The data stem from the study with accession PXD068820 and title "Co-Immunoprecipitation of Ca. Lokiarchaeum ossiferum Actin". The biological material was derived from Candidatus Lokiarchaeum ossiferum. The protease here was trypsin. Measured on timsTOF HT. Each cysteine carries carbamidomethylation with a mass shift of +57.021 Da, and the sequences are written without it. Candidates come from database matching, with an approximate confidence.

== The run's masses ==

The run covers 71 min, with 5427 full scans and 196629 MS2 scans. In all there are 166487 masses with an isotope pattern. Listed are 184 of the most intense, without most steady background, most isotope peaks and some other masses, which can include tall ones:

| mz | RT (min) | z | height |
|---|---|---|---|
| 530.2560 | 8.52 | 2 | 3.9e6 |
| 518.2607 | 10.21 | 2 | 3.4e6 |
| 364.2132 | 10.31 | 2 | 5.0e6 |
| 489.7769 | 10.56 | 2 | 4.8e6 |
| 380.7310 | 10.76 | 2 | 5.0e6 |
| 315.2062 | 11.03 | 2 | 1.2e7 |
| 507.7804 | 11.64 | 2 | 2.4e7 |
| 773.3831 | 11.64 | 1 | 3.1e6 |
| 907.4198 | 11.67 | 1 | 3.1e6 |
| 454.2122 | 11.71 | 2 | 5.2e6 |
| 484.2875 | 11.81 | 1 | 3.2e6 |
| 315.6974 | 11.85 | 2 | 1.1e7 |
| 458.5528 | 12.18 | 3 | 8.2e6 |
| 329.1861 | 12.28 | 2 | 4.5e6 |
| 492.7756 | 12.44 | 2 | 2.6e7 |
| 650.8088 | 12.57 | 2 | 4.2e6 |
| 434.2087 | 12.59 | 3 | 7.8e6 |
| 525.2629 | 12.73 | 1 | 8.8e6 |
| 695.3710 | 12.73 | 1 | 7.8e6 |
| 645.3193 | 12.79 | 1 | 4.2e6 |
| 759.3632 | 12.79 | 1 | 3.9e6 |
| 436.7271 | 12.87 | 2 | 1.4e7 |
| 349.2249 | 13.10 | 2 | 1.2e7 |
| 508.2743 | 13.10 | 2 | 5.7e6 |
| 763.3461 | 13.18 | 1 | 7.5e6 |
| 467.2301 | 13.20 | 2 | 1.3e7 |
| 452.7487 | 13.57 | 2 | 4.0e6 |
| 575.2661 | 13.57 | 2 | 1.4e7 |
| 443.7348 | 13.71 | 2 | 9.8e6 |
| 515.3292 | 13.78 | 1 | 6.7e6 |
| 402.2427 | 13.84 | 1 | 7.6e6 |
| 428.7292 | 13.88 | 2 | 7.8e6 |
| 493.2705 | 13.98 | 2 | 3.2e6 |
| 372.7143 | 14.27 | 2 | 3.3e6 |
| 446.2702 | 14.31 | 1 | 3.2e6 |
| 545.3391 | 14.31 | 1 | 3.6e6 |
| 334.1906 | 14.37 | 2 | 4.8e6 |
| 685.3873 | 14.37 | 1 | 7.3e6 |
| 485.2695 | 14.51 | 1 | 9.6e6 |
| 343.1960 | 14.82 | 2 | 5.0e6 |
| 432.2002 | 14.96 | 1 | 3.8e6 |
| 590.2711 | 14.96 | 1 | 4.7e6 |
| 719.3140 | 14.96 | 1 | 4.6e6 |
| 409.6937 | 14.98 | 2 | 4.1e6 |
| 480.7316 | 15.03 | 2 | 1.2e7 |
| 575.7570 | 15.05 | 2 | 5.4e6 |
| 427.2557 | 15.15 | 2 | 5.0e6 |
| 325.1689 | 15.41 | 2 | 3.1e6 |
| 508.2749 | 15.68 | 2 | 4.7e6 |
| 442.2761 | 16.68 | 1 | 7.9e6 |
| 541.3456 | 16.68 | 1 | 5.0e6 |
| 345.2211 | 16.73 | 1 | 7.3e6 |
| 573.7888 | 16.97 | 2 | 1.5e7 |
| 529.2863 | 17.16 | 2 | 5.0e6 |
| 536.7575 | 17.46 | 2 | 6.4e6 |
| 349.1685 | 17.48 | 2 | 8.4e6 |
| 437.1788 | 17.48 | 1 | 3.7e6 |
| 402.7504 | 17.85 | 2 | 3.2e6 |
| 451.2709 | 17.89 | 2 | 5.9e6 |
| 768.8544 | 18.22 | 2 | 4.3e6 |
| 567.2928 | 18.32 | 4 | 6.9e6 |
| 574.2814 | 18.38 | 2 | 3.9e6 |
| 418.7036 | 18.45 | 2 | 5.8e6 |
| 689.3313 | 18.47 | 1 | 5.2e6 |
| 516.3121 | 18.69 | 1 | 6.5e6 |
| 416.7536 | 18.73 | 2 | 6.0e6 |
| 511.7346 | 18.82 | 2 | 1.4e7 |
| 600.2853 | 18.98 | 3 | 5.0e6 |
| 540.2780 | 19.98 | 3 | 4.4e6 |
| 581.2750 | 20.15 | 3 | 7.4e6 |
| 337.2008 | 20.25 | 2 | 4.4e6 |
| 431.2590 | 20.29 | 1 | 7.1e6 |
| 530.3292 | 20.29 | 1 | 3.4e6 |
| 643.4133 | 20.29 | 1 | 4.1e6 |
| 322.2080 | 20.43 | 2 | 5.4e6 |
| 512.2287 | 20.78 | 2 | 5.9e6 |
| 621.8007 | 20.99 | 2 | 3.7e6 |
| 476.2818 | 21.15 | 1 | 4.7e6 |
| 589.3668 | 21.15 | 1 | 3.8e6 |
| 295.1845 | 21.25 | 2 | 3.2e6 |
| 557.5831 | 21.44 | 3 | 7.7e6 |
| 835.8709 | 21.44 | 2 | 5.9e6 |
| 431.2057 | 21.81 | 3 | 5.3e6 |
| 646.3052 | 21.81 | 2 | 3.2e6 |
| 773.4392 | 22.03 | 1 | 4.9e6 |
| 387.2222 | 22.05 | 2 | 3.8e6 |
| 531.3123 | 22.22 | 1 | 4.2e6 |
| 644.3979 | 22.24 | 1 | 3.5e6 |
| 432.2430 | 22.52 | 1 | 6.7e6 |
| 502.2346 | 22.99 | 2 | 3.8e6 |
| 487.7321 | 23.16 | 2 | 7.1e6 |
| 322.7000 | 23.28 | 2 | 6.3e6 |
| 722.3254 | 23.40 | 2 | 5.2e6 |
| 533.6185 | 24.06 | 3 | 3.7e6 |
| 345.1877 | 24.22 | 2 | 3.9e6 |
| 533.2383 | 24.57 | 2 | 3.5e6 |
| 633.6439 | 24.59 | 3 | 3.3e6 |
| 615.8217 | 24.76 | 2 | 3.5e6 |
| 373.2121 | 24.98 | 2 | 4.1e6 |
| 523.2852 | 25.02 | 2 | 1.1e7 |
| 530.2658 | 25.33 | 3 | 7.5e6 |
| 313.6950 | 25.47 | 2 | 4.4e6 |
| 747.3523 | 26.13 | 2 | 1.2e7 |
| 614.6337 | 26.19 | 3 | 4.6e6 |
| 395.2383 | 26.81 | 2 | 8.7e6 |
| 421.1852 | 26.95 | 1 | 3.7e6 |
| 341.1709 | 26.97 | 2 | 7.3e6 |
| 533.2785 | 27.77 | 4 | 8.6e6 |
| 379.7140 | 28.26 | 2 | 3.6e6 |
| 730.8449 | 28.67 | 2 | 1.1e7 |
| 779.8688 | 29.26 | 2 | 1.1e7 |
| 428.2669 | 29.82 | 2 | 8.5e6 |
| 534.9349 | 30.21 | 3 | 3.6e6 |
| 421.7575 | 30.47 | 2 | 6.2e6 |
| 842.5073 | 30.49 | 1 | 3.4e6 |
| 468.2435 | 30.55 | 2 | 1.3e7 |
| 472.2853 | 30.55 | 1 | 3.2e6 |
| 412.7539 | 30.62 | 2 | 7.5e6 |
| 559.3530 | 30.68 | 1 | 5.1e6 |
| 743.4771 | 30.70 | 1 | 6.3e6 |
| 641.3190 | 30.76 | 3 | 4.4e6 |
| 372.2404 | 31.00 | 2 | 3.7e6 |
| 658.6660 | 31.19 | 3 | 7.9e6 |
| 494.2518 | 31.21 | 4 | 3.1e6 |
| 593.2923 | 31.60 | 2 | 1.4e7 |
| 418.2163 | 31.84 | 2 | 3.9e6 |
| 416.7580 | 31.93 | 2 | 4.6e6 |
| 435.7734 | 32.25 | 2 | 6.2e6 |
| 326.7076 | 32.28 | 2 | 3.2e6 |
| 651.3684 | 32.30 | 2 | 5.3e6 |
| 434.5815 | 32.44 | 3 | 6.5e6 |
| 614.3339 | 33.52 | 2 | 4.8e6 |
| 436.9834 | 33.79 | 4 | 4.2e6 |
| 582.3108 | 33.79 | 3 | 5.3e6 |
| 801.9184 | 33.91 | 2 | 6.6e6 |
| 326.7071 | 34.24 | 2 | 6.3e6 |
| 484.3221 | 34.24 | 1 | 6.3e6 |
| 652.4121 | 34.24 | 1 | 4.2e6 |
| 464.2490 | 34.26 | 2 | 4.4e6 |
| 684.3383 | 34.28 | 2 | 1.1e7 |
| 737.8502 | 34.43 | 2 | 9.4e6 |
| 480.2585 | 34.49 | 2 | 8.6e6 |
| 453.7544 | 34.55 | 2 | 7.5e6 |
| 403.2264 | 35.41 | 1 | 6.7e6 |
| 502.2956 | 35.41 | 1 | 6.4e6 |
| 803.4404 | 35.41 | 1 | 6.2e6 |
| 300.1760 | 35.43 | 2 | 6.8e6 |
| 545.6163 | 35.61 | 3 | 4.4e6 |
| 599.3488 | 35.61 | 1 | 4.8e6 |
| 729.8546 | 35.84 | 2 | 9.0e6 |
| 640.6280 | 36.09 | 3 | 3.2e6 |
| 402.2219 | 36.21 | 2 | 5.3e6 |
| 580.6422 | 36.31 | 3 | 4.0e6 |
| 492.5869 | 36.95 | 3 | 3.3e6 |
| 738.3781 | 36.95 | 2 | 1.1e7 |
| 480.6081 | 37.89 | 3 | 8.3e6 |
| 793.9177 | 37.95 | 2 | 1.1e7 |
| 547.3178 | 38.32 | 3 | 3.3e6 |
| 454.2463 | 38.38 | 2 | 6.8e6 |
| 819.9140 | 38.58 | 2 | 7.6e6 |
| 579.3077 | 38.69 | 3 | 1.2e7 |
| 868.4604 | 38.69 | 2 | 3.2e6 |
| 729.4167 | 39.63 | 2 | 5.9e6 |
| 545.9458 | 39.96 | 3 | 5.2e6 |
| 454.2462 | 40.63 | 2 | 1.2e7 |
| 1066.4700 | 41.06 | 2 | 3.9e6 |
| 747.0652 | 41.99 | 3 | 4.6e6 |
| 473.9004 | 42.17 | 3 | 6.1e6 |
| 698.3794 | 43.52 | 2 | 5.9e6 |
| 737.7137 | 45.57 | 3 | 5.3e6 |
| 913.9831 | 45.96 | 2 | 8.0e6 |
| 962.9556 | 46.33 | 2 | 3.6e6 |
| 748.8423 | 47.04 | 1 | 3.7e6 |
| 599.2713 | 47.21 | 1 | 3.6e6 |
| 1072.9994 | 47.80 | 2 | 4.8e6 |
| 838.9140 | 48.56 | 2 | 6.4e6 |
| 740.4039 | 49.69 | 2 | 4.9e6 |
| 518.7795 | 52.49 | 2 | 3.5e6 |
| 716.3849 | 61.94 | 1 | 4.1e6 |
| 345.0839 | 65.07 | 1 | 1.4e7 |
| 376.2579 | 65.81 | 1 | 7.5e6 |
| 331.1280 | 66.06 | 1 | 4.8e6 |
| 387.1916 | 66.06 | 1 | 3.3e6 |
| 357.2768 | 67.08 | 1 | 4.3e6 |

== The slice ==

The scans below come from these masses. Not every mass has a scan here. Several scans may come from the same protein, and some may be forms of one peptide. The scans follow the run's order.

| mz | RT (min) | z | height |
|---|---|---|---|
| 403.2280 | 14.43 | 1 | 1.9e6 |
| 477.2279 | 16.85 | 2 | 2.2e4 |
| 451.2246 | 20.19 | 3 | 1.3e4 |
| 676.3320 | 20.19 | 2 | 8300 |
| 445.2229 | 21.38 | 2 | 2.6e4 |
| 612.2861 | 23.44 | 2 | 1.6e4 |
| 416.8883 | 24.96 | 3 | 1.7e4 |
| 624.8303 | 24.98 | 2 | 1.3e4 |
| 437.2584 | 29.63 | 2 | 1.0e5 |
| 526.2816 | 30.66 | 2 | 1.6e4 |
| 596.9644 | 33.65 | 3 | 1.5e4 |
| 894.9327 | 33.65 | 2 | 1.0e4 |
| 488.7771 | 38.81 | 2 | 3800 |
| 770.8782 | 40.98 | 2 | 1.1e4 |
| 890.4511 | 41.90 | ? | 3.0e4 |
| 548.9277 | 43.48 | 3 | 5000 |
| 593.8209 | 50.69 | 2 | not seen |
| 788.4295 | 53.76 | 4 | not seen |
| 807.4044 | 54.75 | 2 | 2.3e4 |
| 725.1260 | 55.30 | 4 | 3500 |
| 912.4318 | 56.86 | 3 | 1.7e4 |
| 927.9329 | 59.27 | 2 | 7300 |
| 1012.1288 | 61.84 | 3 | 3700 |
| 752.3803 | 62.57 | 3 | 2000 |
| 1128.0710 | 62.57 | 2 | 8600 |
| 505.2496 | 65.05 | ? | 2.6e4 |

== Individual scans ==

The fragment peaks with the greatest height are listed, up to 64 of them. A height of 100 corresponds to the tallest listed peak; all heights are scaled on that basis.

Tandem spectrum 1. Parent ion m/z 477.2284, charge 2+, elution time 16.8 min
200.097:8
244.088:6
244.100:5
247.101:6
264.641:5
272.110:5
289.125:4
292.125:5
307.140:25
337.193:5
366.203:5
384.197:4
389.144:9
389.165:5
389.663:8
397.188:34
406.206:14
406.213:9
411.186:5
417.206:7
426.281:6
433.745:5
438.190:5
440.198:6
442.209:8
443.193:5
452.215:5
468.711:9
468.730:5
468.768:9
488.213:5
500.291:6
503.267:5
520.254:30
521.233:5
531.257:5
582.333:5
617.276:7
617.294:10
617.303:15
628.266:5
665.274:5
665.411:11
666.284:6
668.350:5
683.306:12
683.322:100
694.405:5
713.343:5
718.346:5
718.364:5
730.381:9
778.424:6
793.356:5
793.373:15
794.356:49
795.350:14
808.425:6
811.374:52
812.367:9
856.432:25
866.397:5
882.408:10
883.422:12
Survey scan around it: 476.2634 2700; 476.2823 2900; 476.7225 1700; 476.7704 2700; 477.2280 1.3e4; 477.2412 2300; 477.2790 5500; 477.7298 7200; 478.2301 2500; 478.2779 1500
Call: AAQYNVCK, probability 0.99
Fragment assignments: 307.14 -> y2; 406.21 -> y3; 520.25 -> y4; 683.32 -> y5; 811.37 -> y6; 882.41 -> y7; 666.28 -> y5-NH3; 794.36 -> y6-NH3; 468.71 -> parent-NH3²⁺

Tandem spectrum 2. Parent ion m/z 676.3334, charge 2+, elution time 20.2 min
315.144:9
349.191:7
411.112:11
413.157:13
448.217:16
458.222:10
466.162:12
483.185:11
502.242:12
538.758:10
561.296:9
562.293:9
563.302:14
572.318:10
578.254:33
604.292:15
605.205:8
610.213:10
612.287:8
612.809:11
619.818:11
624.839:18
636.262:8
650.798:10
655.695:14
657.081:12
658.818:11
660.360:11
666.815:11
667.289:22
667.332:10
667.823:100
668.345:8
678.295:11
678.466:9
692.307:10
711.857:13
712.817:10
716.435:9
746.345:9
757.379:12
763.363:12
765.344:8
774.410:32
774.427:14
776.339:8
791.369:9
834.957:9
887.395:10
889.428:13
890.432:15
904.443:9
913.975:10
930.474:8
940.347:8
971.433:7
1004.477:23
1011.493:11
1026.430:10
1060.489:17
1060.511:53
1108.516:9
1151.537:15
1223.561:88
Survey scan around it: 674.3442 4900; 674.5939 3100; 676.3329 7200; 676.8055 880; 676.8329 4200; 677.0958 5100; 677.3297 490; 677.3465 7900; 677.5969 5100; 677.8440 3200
Call: KYGNDNVIASDR, probability 0.99
Fragment assignments: 448.22 -> y4; 561.30 -> y5; 660.36 -> y6; 774.41 -> y7; 889.43 -> y8; 502.24 -> y9²⁺; 1060.51 -> y10; 1223.56 -> y11; 612.29 -> y11²⁺; 349.19 -> b3; 578.25 -> b5; 692.31 -> b6; 791.37 -> b7; 904.44 -> b8; 757.38 -> y7-NH3; 667.33 -> parent-H2O²⁺; 667.82 -> parent-NH3²⁺; 890.43 -> y8 M+1

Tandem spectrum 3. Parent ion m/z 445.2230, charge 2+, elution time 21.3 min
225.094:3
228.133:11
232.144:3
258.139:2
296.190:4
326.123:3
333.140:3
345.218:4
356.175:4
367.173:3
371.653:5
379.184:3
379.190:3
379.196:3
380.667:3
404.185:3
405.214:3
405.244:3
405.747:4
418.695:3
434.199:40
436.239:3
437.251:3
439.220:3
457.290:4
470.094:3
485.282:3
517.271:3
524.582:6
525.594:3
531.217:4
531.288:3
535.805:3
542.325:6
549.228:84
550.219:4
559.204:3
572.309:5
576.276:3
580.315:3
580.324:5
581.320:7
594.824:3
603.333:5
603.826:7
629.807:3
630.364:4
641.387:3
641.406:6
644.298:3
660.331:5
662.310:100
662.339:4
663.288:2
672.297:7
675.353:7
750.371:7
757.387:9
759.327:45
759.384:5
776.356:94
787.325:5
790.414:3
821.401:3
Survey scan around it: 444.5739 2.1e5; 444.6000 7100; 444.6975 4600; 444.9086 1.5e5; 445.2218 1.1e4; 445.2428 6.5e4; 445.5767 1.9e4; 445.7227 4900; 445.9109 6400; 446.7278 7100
Call: INIDSDGR, probability 0.99
Fragment assignments: 232.14 -> y2; 434.20 -> y4; 549.23 -> y5; 662.31 -> y6; 776.36 -> y7; 228.13 -> b2; 531.22 -> y5-H2O; 644.30 -> y6-H2O; 759.33 -> y7-NH3; 439.22 -> b4-NH3

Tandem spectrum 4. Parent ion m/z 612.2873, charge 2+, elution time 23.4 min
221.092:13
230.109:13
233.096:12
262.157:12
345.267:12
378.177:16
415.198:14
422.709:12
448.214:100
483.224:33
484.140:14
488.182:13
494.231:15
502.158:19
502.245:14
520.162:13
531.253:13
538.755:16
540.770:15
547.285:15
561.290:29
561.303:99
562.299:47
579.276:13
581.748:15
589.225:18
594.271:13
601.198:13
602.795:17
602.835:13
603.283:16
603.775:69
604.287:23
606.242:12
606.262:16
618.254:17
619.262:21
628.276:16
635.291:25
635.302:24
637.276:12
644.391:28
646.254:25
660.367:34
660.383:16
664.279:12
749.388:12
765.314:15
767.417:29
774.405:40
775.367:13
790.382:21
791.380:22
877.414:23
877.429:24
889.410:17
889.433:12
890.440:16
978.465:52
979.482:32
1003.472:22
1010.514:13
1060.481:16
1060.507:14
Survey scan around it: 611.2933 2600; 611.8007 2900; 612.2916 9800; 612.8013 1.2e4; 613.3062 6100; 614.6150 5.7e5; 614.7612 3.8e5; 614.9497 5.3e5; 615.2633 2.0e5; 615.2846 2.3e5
Against scan 2, this peptide measures about 128.09 Da lighter. Shared peaks include that scan's y4, y5, y6, y7, y8, y9²⁺ and y10. Moved by the same mass: that scan's b3 to 221.09 (b2 here).
Call: YGNDNVIASDR, probability 0.99
Fragment assignments: 448.21 -> y4; 561.30 -> y5; 660.37 -> y6; 774.41 -> y7; 889.43 -> y8; 1003.47 -> y9; 502.25 -> y9²⁺; 1060.51 -> y10; 221.09 -> b2; 646.25 -> b6-NH3; 603.28 -> parent-H2O²⁺; 603.78 -> parent-NH3²⁺

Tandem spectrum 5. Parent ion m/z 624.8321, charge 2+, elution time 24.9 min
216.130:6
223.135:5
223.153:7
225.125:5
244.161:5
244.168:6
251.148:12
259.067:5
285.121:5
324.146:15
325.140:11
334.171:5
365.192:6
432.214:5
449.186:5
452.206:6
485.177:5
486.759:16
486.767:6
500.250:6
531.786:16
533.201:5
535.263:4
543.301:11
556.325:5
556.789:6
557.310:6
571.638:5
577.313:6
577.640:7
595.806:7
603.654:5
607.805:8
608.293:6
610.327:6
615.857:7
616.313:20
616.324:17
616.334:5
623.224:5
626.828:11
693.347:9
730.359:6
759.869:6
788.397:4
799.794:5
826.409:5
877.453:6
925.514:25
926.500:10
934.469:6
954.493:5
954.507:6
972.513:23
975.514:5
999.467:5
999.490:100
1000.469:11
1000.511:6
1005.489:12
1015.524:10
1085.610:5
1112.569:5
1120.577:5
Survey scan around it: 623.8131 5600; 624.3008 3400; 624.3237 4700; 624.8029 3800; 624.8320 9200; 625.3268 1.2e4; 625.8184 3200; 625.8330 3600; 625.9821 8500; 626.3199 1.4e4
Call: YIGPARDELSK, probability 0.90
Fragment assignments: 972.51 -> y9; 486.76 -> y9²⁺; 543.30 -> y10²⁺; 334.17 -> b3; 1015.52 -> b9; 954.49 -> y9-H2O; 616.32 -> parent-NH3²⁺

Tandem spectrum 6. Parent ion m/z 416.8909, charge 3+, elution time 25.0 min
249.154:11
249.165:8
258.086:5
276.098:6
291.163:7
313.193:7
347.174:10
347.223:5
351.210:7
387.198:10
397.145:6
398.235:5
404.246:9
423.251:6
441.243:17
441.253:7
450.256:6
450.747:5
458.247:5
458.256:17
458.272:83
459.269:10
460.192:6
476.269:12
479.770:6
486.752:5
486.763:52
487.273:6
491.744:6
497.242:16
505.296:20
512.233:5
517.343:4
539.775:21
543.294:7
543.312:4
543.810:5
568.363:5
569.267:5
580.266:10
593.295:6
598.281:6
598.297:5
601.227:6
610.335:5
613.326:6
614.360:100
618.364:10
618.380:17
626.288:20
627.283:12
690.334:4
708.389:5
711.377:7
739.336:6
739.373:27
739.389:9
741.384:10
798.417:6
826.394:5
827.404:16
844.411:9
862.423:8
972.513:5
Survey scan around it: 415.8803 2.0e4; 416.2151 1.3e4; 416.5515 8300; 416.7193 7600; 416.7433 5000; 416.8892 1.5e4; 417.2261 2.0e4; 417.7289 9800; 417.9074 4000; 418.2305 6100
The same neutral mass as scan 5, at another charge and at about the same time. Shared peaks include that scan's y9, y9²⁺ and y10²⁺.
Call: YIGPARDELSK, probability 0.90
Fragment assignments: 347.22 -> y3; 476.27 -> y4; 458.25 -> y8²⁺; 972.51 -> y9; 486.76 -> y9²⁺; 543.29 -> y10²⁺; 387.20 -> b7²⁺; 458.26 -> y4-H2O

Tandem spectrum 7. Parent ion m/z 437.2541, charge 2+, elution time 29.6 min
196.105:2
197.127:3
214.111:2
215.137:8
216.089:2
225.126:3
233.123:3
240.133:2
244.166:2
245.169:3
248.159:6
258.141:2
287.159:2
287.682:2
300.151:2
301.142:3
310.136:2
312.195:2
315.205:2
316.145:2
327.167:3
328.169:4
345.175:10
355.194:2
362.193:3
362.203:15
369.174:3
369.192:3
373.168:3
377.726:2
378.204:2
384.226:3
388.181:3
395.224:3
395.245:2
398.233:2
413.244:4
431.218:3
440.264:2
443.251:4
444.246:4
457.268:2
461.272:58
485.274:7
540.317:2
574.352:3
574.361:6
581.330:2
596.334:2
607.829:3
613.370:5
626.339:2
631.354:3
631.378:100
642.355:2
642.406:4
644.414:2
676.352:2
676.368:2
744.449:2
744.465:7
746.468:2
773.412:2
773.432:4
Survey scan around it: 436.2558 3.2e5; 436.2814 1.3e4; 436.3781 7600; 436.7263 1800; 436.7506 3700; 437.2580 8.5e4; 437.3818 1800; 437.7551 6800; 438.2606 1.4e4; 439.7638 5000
Call: ELGLVNTK, probability 0.99
Fragment assignments: 248.16 -> y2; 362.20 -> y3; 461.27 -> y4; 574.35 -> y5; 287.68 -> y5²⁺; 631.38 -> y6; 744.47 -> y7; 300.15 -> b3; 413.24 -> b4; 626.34 -> b6; 345.18 -> y3-NH3; 444.25 -> y4-NH3; 613.37 -> y6-H2O; 225.13 -> b2-H2O; 395.22 -> b4-H2O; 215.14 -> a2; 384.23 -> int GLVN

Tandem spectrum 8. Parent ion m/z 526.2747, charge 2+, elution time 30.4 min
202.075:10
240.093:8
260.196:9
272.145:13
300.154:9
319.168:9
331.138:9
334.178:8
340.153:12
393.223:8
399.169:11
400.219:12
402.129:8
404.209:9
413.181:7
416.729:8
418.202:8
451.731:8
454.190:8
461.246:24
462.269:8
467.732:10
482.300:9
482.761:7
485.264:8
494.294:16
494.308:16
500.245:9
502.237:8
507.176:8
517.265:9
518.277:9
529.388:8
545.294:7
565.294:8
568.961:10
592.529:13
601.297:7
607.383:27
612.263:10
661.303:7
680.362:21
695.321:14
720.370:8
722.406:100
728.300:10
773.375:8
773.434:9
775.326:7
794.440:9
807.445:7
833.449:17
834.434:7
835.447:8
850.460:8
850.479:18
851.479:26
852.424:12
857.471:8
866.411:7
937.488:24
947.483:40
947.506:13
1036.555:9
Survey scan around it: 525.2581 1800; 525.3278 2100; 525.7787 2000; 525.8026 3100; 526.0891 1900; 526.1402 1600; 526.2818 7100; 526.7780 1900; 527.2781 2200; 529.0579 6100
Call: NSQDLAYLK, probability 0.99
Fragment assignments: 260.20 -> y2; 494.29 -> y4; 607.38 -> y5; 722.41 -> y6; 850.46 -> y7; 937.49 -> y8; 833.45 -> y7-NH3; 416.73 -> y7-H2O²⁺; 612.26 -> b6-NH3; 775.33 -> b7-NH3; 517.27 -> parent-H2O²⁺; 300.15 -> int DLA

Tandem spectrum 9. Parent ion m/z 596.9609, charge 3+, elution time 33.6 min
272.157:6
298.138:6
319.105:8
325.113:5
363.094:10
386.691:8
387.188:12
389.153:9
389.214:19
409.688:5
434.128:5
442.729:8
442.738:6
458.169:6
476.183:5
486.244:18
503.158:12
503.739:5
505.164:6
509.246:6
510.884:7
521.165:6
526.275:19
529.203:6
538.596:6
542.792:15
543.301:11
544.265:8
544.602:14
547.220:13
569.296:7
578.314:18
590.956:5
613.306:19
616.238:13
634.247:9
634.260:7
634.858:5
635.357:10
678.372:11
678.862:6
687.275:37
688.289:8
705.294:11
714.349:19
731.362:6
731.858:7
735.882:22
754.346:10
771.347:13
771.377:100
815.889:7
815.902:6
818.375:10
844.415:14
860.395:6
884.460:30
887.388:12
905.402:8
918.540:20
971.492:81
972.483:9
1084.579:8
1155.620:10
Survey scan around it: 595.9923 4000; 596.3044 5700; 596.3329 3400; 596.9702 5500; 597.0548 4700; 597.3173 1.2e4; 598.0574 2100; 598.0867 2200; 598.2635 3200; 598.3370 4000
Call: TGCDSLAISIGTSHGANK, probability 0.99
Fragment assignments: 389.21 -> y4; 526.28 -> y5; 613.31 -> y6; 714.35 -> y7; 771.38 -> y8; 884.46 -> y9; 442.73 -> y9²⁺; 971.49 -> y10; 486.24 -> y10²⁺; 1084.58 -> y11; 542.79 -> y11²⁺; 1155.62 -> y12; 578.31 -> y12²⁺; 634.86 -> y13²⁺; 678.37 -> y14²⁺; 735.88 -> y15²⁺; 815.90 -> y16²⁺; 544.27 -> y16³⁺; 844.42 -> y17²⁺; 319.11 -> b3; 434.13 -> b4; 521.17 -> b5; 634.25 -> b6; 705.29 -> b7; 818.38 -> b8; 905.40 -> b9; 509.25 -> y5-NH3; 754.35 -> y8-NH3; 569.30 -> y12-H2O²⁺; 503.16 -> b5-H2O; 616.24 -> b6-H2O; 687.28 -> b7-H2O; 887.39 -> b9-H2O; 590.96 -> parent-H2O³⁺; 387.19 -> int DSLA; 476.18 -> int CDSL; 544.60 -> y16³⁺ M+1

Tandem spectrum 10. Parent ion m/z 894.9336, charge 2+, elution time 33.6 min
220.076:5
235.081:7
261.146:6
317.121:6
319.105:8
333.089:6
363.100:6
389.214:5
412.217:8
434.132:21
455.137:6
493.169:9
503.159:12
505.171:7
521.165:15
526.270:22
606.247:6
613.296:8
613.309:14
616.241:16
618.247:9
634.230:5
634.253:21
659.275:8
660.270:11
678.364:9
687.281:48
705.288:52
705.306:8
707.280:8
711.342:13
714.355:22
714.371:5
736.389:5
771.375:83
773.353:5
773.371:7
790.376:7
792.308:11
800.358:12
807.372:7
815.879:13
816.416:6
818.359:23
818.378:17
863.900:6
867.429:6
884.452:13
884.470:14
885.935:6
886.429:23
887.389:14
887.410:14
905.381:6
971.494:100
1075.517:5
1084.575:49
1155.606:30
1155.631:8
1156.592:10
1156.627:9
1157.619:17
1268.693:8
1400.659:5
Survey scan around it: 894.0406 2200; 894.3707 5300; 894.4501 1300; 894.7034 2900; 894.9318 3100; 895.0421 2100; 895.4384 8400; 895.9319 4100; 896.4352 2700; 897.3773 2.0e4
Same neutral mass as scan 9, in a different charge state and at about the same time. Recurring here: scan 9's y6, y7, y8, y9, y10, y11, y12 and y14²⁺.
Call: TGCDSLAISIGTSHGANK, probability 0.99
Fragment assignments: 389.21 -> y4; 526.27 -> y5; 613.31 -> y6; 714.36 -> y7; 771.38 -> y8; 884.45 -> y9; 971.49 -> y10; 1084.58 -> y11; 1155.61 -> y12; 1268.69 -> y13; 678.36 -> y14²⁺; 319.11 -> b3; 434.13 -> b4; 521.17 -> b5; 634.25 -> b6; 705.29 -> b7; 818.38 -> b8; 1075.52 -> b11; 1400.66 -> b14; 867.43 -> y9-NH3; 807.37 -> y16-NH3²⁺; 503.16 -> b5-H2O; 616.24 -> b6-H2O; 687.28 -> b7-H2O; 800.36 -> b8-H2O; 887.39 -> b9-H2O; 493.17 -> a5; 790.38 -> a8; 885.94 -> parent-H2O²⁺; 886.43 -> parent-NH3²⁺; 333.09 -> int GCD; 363.10 -> int CDS

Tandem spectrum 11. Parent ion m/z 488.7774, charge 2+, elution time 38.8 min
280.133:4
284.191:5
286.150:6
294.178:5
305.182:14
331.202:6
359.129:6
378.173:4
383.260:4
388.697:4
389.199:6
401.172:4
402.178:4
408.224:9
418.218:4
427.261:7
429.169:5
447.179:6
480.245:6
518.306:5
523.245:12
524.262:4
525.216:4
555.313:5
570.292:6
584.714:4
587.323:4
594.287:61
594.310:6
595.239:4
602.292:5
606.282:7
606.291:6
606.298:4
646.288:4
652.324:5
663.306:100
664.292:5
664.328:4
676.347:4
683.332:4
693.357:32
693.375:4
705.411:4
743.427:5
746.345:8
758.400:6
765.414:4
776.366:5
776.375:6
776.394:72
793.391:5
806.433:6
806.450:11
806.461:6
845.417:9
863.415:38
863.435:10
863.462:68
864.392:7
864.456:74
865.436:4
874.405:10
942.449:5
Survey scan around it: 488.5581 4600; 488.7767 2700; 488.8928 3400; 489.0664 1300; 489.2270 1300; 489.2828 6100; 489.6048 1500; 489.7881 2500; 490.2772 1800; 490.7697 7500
Call: IGLVADGGFK, probability 0.99
Fragment assignments: 294.18 -> y2; 408.22 -> y4; 523.25 -> y5; 594.29 -> y6; 693.36 -> y7; 806.43 -> y8; 863.46 -> y9; 284.19 -> b3; 383.26 -> b4

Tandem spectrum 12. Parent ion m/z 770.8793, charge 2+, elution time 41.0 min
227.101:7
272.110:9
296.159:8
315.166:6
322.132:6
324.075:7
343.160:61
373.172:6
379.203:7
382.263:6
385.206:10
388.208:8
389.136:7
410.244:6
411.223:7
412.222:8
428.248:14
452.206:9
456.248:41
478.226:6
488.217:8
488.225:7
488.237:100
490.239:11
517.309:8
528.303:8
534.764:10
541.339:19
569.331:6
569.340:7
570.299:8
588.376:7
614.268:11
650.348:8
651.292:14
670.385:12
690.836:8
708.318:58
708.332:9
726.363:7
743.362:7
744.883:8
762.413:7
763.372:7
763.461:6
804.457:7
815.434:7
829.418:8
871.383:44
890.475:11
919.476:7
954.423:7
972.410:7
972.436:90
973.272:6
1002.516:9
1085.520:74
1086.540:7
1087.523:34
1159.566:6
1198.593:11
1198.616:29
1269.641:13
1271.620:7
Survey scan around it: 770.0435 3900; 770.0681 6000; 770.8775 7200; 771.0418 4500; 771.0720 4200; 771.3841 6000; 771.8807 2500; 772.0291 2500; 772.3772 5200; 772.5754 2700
Call: AAEAILTYGYPEDK, probability 0.99
Fragment assignments: 488.24 -> y4; 651.29 -> y5; 708.32 -> y6; 871.38 -> y7; 972.44 -> y8; 1085.52 -> y9; 1198.59 -> y10; 1269.64 -> y11; 343.16 -> b4; 456.25 -> b5; 569.33 -> b6; 670.39 -> b7; 890.48 -> b9; 373.17 -> y3-H2O; 954.42 -> y8-H2O; 690.84 -> y12-H2O²⁺; 726.36 -> y13-H2O²⁺; 815.43 -> b8-H2O; 315.17 -> a4; 541.34 -> a6; 385.21 -> int AEAI

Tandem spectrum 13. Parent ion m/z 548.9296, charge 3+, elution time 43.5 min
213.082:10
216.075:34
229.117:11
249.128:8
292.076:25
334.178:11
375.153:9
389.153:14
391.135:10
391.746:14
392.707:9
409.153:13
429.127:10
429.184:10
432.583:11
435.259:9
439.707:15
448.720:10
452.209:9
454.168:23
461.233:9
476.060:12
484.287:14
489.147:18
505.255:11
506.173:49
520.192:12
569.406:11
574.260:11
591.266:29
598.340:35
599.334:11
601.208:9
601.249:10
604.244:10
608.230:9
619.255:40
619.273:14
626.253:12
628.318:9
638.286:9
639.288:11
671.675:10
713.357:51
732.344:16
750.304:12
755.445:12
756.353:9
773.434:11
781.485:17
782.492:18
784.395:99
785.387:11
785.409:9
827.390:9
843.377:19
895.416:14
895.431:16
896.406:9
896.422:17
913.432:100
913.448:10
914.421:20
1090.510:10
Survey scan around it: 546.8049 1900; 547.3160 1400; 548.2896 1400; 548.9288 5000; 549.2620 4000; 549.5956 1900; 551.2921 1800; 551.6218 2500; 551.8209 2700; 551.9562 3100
Call: CMVDLLEADNSHLK, probability 0.99
Fragment assignments: 484.29 -> y4; 598.34 -> y5; 713.36 -> y6; 784.40 -> y7; 392.71 -> y7²⁺; 913.43 -> y8; 292.08 -> b2; 506.17 -> b4; 619.26 -> b5; 732.34 -> b6; 895.43 -> y8-H2O; 896.41 -> y8-NH3; 505.26 -> y9-NH3²⁺; 601.25 -> b5-H2O; 843.38 -> b7-H2O; 914.42 -> b8-H2O; 591.27 -> a5; 229.12 -> int DL; 454.17 -> int DNSH

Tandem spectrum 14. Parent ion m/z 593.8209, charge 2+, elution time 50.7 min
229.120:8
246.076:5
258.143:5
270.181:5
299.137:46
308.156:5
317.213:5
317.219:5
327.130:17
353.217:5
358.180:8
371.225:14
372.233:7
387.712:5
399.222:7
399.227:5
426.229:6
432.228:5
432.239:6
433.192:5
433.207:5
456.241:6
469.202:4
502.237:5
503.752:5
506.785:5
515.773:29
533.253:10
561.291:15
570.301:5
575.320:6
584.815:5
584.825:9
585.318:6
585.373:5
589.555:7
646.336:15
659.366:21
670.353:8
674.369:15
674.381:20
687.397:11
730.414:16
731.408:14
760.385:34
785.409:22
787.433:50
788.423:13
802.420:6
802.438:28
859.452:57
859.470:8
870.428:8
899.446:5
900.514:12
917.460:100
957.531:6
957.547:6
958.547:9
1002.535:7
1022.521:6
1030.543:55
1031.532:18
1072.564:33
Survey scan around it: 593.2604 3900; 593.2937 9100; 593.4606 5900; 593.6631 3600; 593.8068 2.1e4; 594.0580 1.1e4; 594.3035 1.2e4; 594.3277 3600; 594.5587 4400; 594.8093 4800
Call: GVLDQLEDGLK, probability 0.99
Fragment assignments: 317.22 -> y3; 432.24 -> y4; 561.29 -> y5; 674.37 -> y6; 802.44 -> y7; 917.46 -> y8; 1030.54 -> y9; 515.77 -> y9²⁺; 270.18 -> b3; 870.43 -> b8; 785.41 -> y7-NH3; 899.45 -> y8-H2O; 1022.52 -> b10-H2O; 584.82 -> parent-H2O²⁺; 585.32 -> parent-H2O²⁺ M+1

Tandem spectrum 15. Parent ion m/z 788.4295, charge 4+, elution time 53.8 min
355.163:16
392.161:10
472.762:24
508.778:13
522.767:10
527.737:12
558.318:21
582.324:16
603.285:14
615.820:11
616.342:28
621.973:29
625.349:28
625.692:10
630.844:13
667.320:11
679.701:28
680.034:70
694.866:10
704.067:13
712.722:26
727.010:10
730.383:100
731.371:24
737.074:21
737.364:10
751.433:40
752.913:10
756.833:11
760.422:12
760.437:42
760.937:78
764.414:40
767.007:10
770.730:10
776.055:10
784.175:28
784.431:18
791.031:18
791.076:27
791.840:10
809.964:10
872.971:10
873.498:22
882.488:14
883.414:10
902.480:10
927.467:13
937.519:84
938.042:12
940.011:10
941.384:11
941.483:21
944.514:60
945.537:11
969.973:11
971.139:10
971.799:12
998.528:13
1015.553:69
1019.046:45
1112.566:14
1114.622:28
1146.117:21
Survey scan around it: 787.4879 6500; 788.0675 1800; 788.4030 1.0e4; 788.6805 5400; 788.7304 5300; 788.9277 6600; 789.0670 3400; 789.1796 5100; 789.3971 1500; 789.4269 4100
Call: KLPGFPIVLHGSSSVPQEYVATINANGGGLK, probability 0.90
Fragment assignments: 616.34 -> y7; 730.38 -> y8; 944.51 -> y10; 472.76 -> y10²⁺; 1015.55 -> y11; 1114.62 -> y12; 760.44 -> b15²⁺; 582.32 -> b17³⁺; 937.52 -> b18²⁺; 625.35 -> b18³⁺; 1019.05 -> b19²⁺; 679.70 -> b19³⁺; 712.72 -> b20³⁺; 998.53 -> y11-NH3; 694.87 -> y14-H2O²⁺; 751.43 -> b15-H2O²⁺; 1146.12 -> b22-NH3²⁺; 784.18 -> parent-NH3⁴⁺; 355.16 -> int PQE; 760.94 -> b15²⁺ M+1; 784.43 -> parent-NH3⁴⁺ M+1

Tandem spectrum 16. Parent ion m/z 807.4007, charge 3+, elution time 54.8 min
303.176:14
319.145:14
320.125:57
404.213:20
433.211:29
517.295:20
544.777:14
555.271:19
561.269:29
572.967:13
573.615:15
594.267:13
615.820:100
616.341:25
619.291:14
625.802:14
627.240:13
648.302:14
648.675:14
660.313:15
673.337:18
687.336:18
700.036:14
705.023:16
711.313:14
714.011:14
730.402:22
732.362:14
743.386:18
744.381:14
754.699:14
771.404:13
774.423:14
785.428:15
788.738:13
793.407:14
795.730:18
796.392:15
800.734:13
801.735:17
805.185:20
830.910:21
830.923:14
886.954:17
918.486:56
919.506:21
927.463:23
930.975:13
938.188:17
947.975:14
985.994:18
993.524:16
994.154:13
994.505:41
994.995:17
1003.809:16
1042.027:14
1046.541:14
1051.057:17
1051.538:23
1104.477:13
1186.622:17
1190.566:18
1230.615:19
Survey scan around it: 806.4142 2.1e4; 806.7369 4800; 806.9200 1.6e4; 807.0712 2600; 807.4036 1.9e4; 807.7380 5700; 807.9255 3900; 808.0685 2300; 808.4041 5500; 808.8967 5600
Call: not identified

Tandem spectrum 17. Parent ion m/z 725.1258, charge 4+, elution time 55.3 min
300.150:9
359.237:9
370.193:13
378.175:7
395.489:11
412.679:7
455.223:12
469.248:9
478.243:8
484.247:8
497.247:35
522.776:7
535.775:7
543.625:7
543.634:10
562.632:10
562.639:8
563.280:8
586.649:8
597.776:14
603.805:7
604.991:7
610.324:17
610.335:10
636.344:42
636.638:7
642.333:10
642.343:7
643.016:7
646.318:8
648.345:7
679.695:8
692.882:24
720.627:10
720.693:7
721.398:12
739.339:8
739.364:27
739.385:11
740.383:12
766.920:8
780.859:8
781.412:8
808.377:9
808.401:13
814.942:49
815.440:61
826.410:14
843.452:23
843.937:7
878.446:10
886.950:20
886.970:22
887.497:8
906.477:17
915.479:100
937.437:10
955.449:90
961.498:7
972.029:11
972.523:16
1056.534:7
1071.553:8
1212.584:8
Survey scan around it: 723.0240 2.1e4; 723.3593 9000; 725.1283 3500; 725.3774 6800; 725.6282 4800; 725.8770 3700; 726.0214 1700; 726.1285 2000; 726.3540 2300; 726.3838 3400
Call: RNPEIESELGSGPFINIDALDRDAIR, probability 0.99
Fragment assignments: 359.24 -> y3; 522.78 -> y9²⁺; 636.34 -> y11²⁺; 692.88 -> y12²⁺; 814.94 -> y14²⁺; 543.63 -> y14³⁺; 843.45 -> y15²⁺; 562.64 -> y15³⁺; 886.97 -> y16²⁺; 915.48 -> y17²⁺; 972.03 -> y18²⁺; 648.35 -> y18³⁺; 497.25 -> b4; 610.34 -> b5; 739.36 -> b6; 370.19 -> b6²⁺; 826.41 -> b7; 955.45 -> b8; 563.28 -> b10²⁺; 1212.58 -> b11; 878.45 -> y16-NH3²⁺; 906.48 -> y17-H2O²⁺; 1071.55 -> y20-NH3²⁺; 808.40 -> b7-H2O; 937.44 -> b8-H2O; 720.63 -> parent-H2O⁴⁺; 815.44 -> y14²⁺ M+1; 972.52 -> y18²⁺ M+1

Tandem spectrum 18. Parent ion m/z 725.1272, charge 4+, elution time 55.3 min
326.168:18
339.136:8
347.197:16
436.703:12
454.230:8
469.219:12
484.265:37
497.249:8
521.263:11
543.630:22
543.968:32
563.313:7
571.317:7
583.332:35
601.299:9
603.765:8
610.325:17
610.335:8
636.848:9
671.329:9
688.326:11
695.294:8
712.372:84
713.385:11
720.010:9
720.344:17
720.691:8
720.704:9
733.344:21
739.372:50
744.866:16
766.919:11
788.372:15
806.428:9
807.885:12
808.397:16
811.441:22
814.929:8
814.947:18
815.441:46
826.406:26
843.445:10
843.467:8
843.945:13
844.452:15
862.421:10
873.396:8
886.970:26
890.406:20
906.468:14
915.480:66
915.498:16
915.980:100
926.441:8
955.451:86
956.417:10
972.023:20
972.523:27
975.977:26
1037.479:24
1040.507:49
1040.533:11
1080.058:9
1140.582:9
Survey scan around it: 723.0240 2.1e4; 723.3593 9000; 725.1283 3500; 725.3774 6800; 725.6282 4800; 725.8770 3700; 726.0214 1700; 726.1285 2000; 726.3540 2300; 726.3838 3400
The same precursor as scan 17 and at about the same time. Shared peaks include scan 17's b7, b8, y14²⁺, y14³⁺, y15²⁺, y16²⁺, y17²⁺ and y18²⁺.
Call: RNPEIESELGSGPFINIDALDRDAIR, probability 0.90
Fragment assignments: 814.95 -> y14²⁺; 543.63 -> y14³⁺; 843.45 -> y15²⁺; 886.97 -> y16²⁺; 915.48 -> y17²⁺; 972.02 -> y18²⁺; 1080.06 -> y20²⁺; 497.25 -> b4; 610.34 -> b5; 739.37 -> b6; 826.41 -> b7; 955.45 -> b8; 806.43 -> y14-NH3²⁺; 906.47 -> y17-H2O²⁺; 808.40 -> b7-H2O; 469.22 -> b8-H2O²⁺; 862.42 -> b16-NH3²⁺; 975.98 -> b18-H2O²⁺; 454.23 -> int NPEI; 543.97 -> y14³⁺ M+1; 843.95 -> y15²⁺ M+1; 844.45 -> y15²⁺ M+2; 915.98 -> y17²⁺ M+1; 972.52 -> y18²⁺ M+1

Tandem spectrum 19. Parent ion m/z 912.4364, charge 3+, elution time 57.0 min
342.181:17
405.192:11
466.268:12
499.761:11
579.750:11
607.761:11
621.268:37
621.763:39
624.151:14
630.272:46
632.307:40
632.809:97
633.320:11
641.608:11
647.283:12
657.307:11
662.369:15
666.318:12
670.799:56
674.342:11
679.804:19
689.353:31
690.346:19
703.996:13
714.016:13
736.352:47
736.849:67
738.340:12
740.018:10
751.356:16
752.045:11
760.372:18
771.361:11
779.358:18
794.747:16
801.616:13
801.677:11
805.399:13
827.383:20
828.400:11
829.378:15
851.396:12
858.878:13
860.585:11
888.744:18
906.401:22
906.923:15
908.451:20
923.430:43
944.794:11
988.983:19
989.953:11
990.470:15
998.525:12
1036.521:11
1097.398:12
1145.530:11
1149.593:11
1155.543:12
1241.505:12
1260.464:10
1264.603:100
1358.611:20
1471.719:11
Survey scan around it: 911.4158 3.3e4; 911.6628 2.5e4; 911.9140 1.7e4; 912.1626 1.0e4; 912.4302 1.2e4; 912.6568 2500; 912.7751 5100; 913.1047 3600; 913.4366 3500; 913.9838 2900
Call: RYTCFVSEDTVLPMLYQPDCIK, probability 0.90
Fragment assignments: 632.31 -> y5; 760.37 -> y6; 923.43 -> y7; 1036.52 -> y8; 1264.60 -> y10; 632.81 -> y10²⁺; 689.35 -> y11²⁺; 827.38 -> b6; 579.75 -> b9²⁺; 630.27 -> b10²⁺; 1358.61 -> b11; 679.80 -> b11²⁺; 736.35 -> b12²⁺; 906.92 -> b15²⁺; 906.40 -> y7-NH3; 405.19 -> b6-H2O²⁺; 1241.51 -> b10-H2O; 621.27 -> b10-H2O²⁺; 621.76 -> b10-NH3²⁺; 670.80 -> b11-H2O²⁺; 736.85 -> b12²⁺ M+1

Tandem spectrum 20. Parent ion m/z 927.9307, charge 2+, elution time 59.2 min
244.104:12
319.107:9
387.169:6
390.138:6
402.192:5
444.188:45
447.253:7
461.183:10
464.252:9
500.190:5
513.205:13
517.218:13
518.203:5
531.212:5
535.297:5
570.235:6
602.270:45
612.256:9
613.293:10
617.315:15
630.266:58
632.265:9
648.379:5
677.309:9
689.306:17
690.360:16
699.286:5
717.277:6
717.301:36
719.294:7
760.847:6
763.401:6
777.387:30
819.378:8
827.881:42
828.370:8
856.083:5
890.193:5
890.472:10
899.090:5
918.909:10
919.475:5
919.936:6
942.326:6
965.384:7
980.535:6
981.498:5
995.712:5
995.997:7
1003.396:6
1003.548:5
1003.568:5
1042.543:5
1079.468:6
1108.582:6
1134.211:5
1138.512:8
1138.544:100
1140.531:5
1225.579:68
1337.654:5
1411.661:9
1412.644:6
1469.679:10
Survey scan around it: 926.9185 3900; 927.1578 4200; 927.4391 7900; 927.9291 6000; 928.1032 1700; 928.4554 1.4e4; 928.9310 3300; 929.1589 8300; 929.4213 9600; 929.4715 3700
Call: AEWGWSPDYDLASMVK, probability 0.99
Fragment assignments: 464.25 -> y4; 535.30 -> y5; 648.38 -> y6; 763.40 -> y7; 1138.54 -> y10; 1225.58 -> y11; 613.29 -> y11²⁺; 1411.66 -> y12; 827.88 -> y14²⁺; 387.17 -> b3; 444.19 -> b4; 630.27 -> b5; 717.30 -> b6; 819.38 -> y14-NH3²⁺; 612.26 -> b5-H2O; 699.29 -> b6-H2O; 602.27 -> a5; 689.31 -> a6; 918.91 -> parent-H2O²⁺; 517.22 -> int WGWS

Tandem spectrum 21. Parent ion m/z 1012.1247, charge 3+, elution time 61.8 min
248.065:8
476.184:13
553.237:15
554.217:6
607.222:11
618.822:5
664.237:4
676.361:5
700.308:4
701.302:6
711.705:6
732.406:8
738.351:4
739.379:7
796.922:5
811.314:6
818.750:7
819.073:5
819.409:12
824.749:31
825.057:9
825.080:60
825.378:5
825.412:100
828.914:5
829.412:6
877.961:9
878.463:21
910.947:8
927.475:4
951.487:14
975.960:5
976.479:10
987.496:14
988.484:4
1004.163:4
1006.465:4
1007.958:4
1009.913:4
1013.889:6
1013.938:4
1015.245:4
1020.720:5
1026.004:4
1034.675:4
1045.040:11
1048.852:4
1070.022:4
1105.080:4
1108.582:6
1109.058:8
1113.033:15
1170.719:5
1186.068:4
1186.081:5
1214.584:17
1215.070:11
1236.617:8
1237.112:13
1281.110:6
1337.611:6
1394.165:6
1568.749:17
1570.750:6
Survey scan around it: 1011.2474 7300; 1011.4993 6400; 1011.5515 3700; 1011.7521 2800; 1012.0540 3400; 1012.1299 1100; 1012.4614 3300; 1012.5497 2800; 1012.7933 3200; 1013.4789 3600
Call: SCIDMGFSSVMYDGSHLPFEENIAISK, probability 0.90
Fragment assignments: 828.91 -> y15²⁺; 975.96 -> y17²⁺; 1186.07 -> y21²⁺; 1214.58 -> y22²⁺; 1337.61 -> y24²⁺; 1394.17 -> y25²⁺; 248.07 -> b2; 476.18 -> b4; 607.22 -> b5; 664.24 -> b6; 811.31 -> b7; 1006.47 -> parent-NH3³⁺; 829.41 -> y15²⁺ M+1

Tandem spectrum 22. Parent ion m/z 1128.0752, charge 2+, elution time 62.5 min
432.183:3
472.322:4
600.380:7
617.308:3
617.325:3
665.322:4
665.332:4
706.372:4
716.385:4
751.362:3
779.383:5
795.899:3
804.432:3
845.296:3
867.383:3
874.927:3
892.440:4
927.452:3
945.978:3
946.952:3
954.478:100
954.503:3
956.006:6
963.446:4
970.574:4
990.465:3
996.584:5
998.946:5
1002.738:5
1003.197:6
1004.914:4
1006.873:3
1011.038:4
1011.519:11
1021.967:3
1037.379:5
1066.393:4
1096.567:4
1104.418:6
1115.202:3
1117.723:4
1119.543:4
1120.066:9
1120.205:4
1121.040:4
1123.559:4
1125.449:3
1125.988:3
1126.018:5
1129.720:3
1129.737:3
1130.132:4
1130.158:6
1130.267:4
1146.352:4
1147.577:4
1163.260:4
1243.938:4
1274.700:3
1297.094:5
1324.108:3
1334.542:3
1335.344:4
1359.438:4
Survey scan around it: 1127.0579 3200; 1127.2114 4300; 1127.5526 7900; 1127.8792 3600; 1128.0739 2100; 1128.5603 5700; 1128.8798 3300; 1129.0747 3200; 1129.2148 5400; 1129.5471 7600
Call: YAIPGYNFNNMEQLQAIIR, probability 0.90
Fragment assignments: 472.32 -> y4; 600.38 -> y5; 970.57 -> y8; 795.90 -> y13²⁺; 954.48 -> y16²⁺; 665.33 -> b6; 779.38 -> b7; 945.98 -> y16-NH3²⁺; 1119.54 -> parent-NH3²⁺

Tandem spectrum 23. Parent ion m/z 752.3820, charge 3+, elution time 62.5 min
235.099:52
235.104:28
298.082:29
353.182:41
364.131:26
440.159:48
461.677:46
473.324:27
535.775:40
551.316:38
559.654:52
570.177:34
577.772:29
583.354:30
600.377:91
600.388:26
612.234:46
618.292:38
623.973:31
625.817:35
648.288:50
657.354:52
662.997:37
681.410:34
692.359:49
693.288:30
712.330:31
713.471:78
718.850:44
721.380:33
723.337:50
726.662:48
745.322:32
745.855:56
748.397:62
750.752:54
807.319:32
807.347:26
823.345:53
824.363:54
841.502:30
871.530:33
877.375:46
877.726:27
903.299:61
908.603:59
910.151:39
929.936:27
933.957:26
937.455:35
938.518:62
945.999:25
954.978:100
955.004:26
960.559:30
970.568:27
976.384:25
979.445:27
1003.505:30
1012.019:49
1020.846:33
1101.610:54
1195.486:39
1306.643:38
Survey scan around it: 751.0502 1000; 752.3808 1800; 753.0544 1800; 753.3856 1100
Call: YAIPGYNFNNMEQLQAIIR, probability 0.90
Fragment assignments: 600.38 -> y5; 713.47 -> y6; 970.57 -> y8; 1101.61 -> y9; 551.32 -> y9²⁺; 235.10 -> b2; 583.35 -> y5-NH3

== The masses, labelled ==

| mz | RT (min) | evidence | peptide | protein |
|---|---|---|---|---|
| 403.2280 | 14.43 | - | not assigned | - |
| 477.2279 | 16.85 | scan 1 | AAQYNVCK | Fructose-bisphosphate aldolase class 2 (A0ABY6HN82) |
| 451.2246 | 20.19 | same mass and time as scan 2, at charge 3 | KYGNDNVIASDR | GDP-L-fucose synthase (A0ABY6HKD3) |
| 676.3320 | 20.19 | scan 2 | KYGNDNVIASDR | GDP-L-fucose synthase (A0ABY6HKD3) |
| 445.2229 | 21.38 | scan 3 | INIDSDGR | Fructose-bisphosphate aldolase class 2 (A0ABY6HN82) |
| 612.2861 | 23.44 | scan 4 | YGNDNVIASDR | GDP-L-fucose synthase (A0ABY6HKD3) |
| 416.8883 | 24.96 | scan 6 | YIGPARDELSK | Fructose-bisphosphate aldolase class 2 (A0ABY6HN82) |
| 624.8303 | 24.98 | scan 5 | YIGPARDELSK | Fructose-bisphosphate aldolase class 2 (A0ABY6HN82) |
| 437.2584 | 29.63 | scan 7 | ELGLVNTK | Fructose-bisphosphate aldolase class 2 (A0ABY6HN82) |
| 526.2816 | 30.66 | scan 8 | NSQDLAYLK | Inosine-5'-monophosphate dehydrogenase (A0ABY6HPA0) |
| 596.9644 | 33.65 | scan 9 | TGCDSLAISIGTSHGANK | Fructose-bisphosphate aldolase class 2 (A0ABY6HN82) |
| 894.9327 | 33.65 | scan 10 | TGCDSLAISIGTSHGANK | Fructose-bisphosphate aldolase class 2 (A0ABY6HN82) |
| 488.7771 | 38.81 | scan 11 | IGLVADGGFK | Inosine-5'-monophosphate dehydrogenase (A0ABY6HPA0) |
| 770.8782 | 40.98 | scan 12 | AAEAILTYGYPEDK | Inosine-5'-monophosphate dehydrogenase (A0ABY6HPA0) |
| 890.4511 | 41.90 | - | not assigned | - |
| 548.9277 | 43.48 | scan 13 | CMVDLLEADNSHLK | GDP-L-fucose synthase (A0ABY6HKD3) |
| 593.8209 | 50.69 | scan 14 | GVLDQLEDGLK | Inosine-5'-monophosphate dehydrogenase (A0ABY6HPA0) |
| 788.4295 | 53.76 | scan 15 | KLPGFPIVLHGSSSVPQEYVATINANGGGLK | Fructose-bisphosphate aldolase class 2 (A0ABY6HN82) |
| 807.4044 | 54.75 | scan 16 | not assigned | - |
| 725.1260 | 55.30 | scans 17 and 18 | RNPEIESELGSGPFINIDALDRDAIR | GDP-L-fucose synthase (A0ABY6HKD3) |
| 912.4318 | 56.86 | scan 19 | RYTCFVSEDTVLPMLYQPDCIK | GDP-L-fucose synthase (A0ABY6HKD3) |
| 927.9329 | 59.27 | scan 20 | AEWGWSPDYDLASMVK | GDP-L-fucose synthase (A0ABY6HKD3) |
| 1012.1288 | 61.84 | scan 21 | SCIDMGFSSVMYDGSHLPFEENIAISK | Fructose-bisphosphate aldolase class 2 (A0ABY6HN82) |
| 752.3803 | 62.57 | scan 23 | YAIPGYNFNNMEQLQAIIR | Fructose-bisphosphate aldolase class 2 (A0ABY6HN82) |
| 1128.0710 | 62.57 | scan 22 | YAIPGYNFNNMEQLQAIIR | Fructose-bisphosphate aldolase class 2 (A0ABY6HN82) |
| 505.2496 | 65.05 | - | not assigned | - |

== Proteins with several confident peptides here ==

- Scans 1, 3, 5, 6, 7, 9, 10, 15, 21, 22 and 23: 8 peptides of Fructose-bisphosphate aldolase class 2 (NEF87_000622, A0ABY6HN82). These scans cover residues 6-13, 24-42, 106-132, 181-198, 228-258, 271-286 and 309-319 of its 337 residues.
- Scans 2, 4, 13, 17, 18, 19 and 20: 6 peptides of GDP-L-fucose synthase (NEF87_000166, A0ABY6HKD3). These scans cover residues 24-61, 200-235 and 289-304 of its 316 residues.
- Scans 8, 11, 12 and 14: 4 peptides of Inosine-5'-monophosphate dehydrogenase (NEF87_001438, A0ABY6HPA0). These scans cover residues 257-265, 311-324, 368-377 and 462-472 of its 509 residues.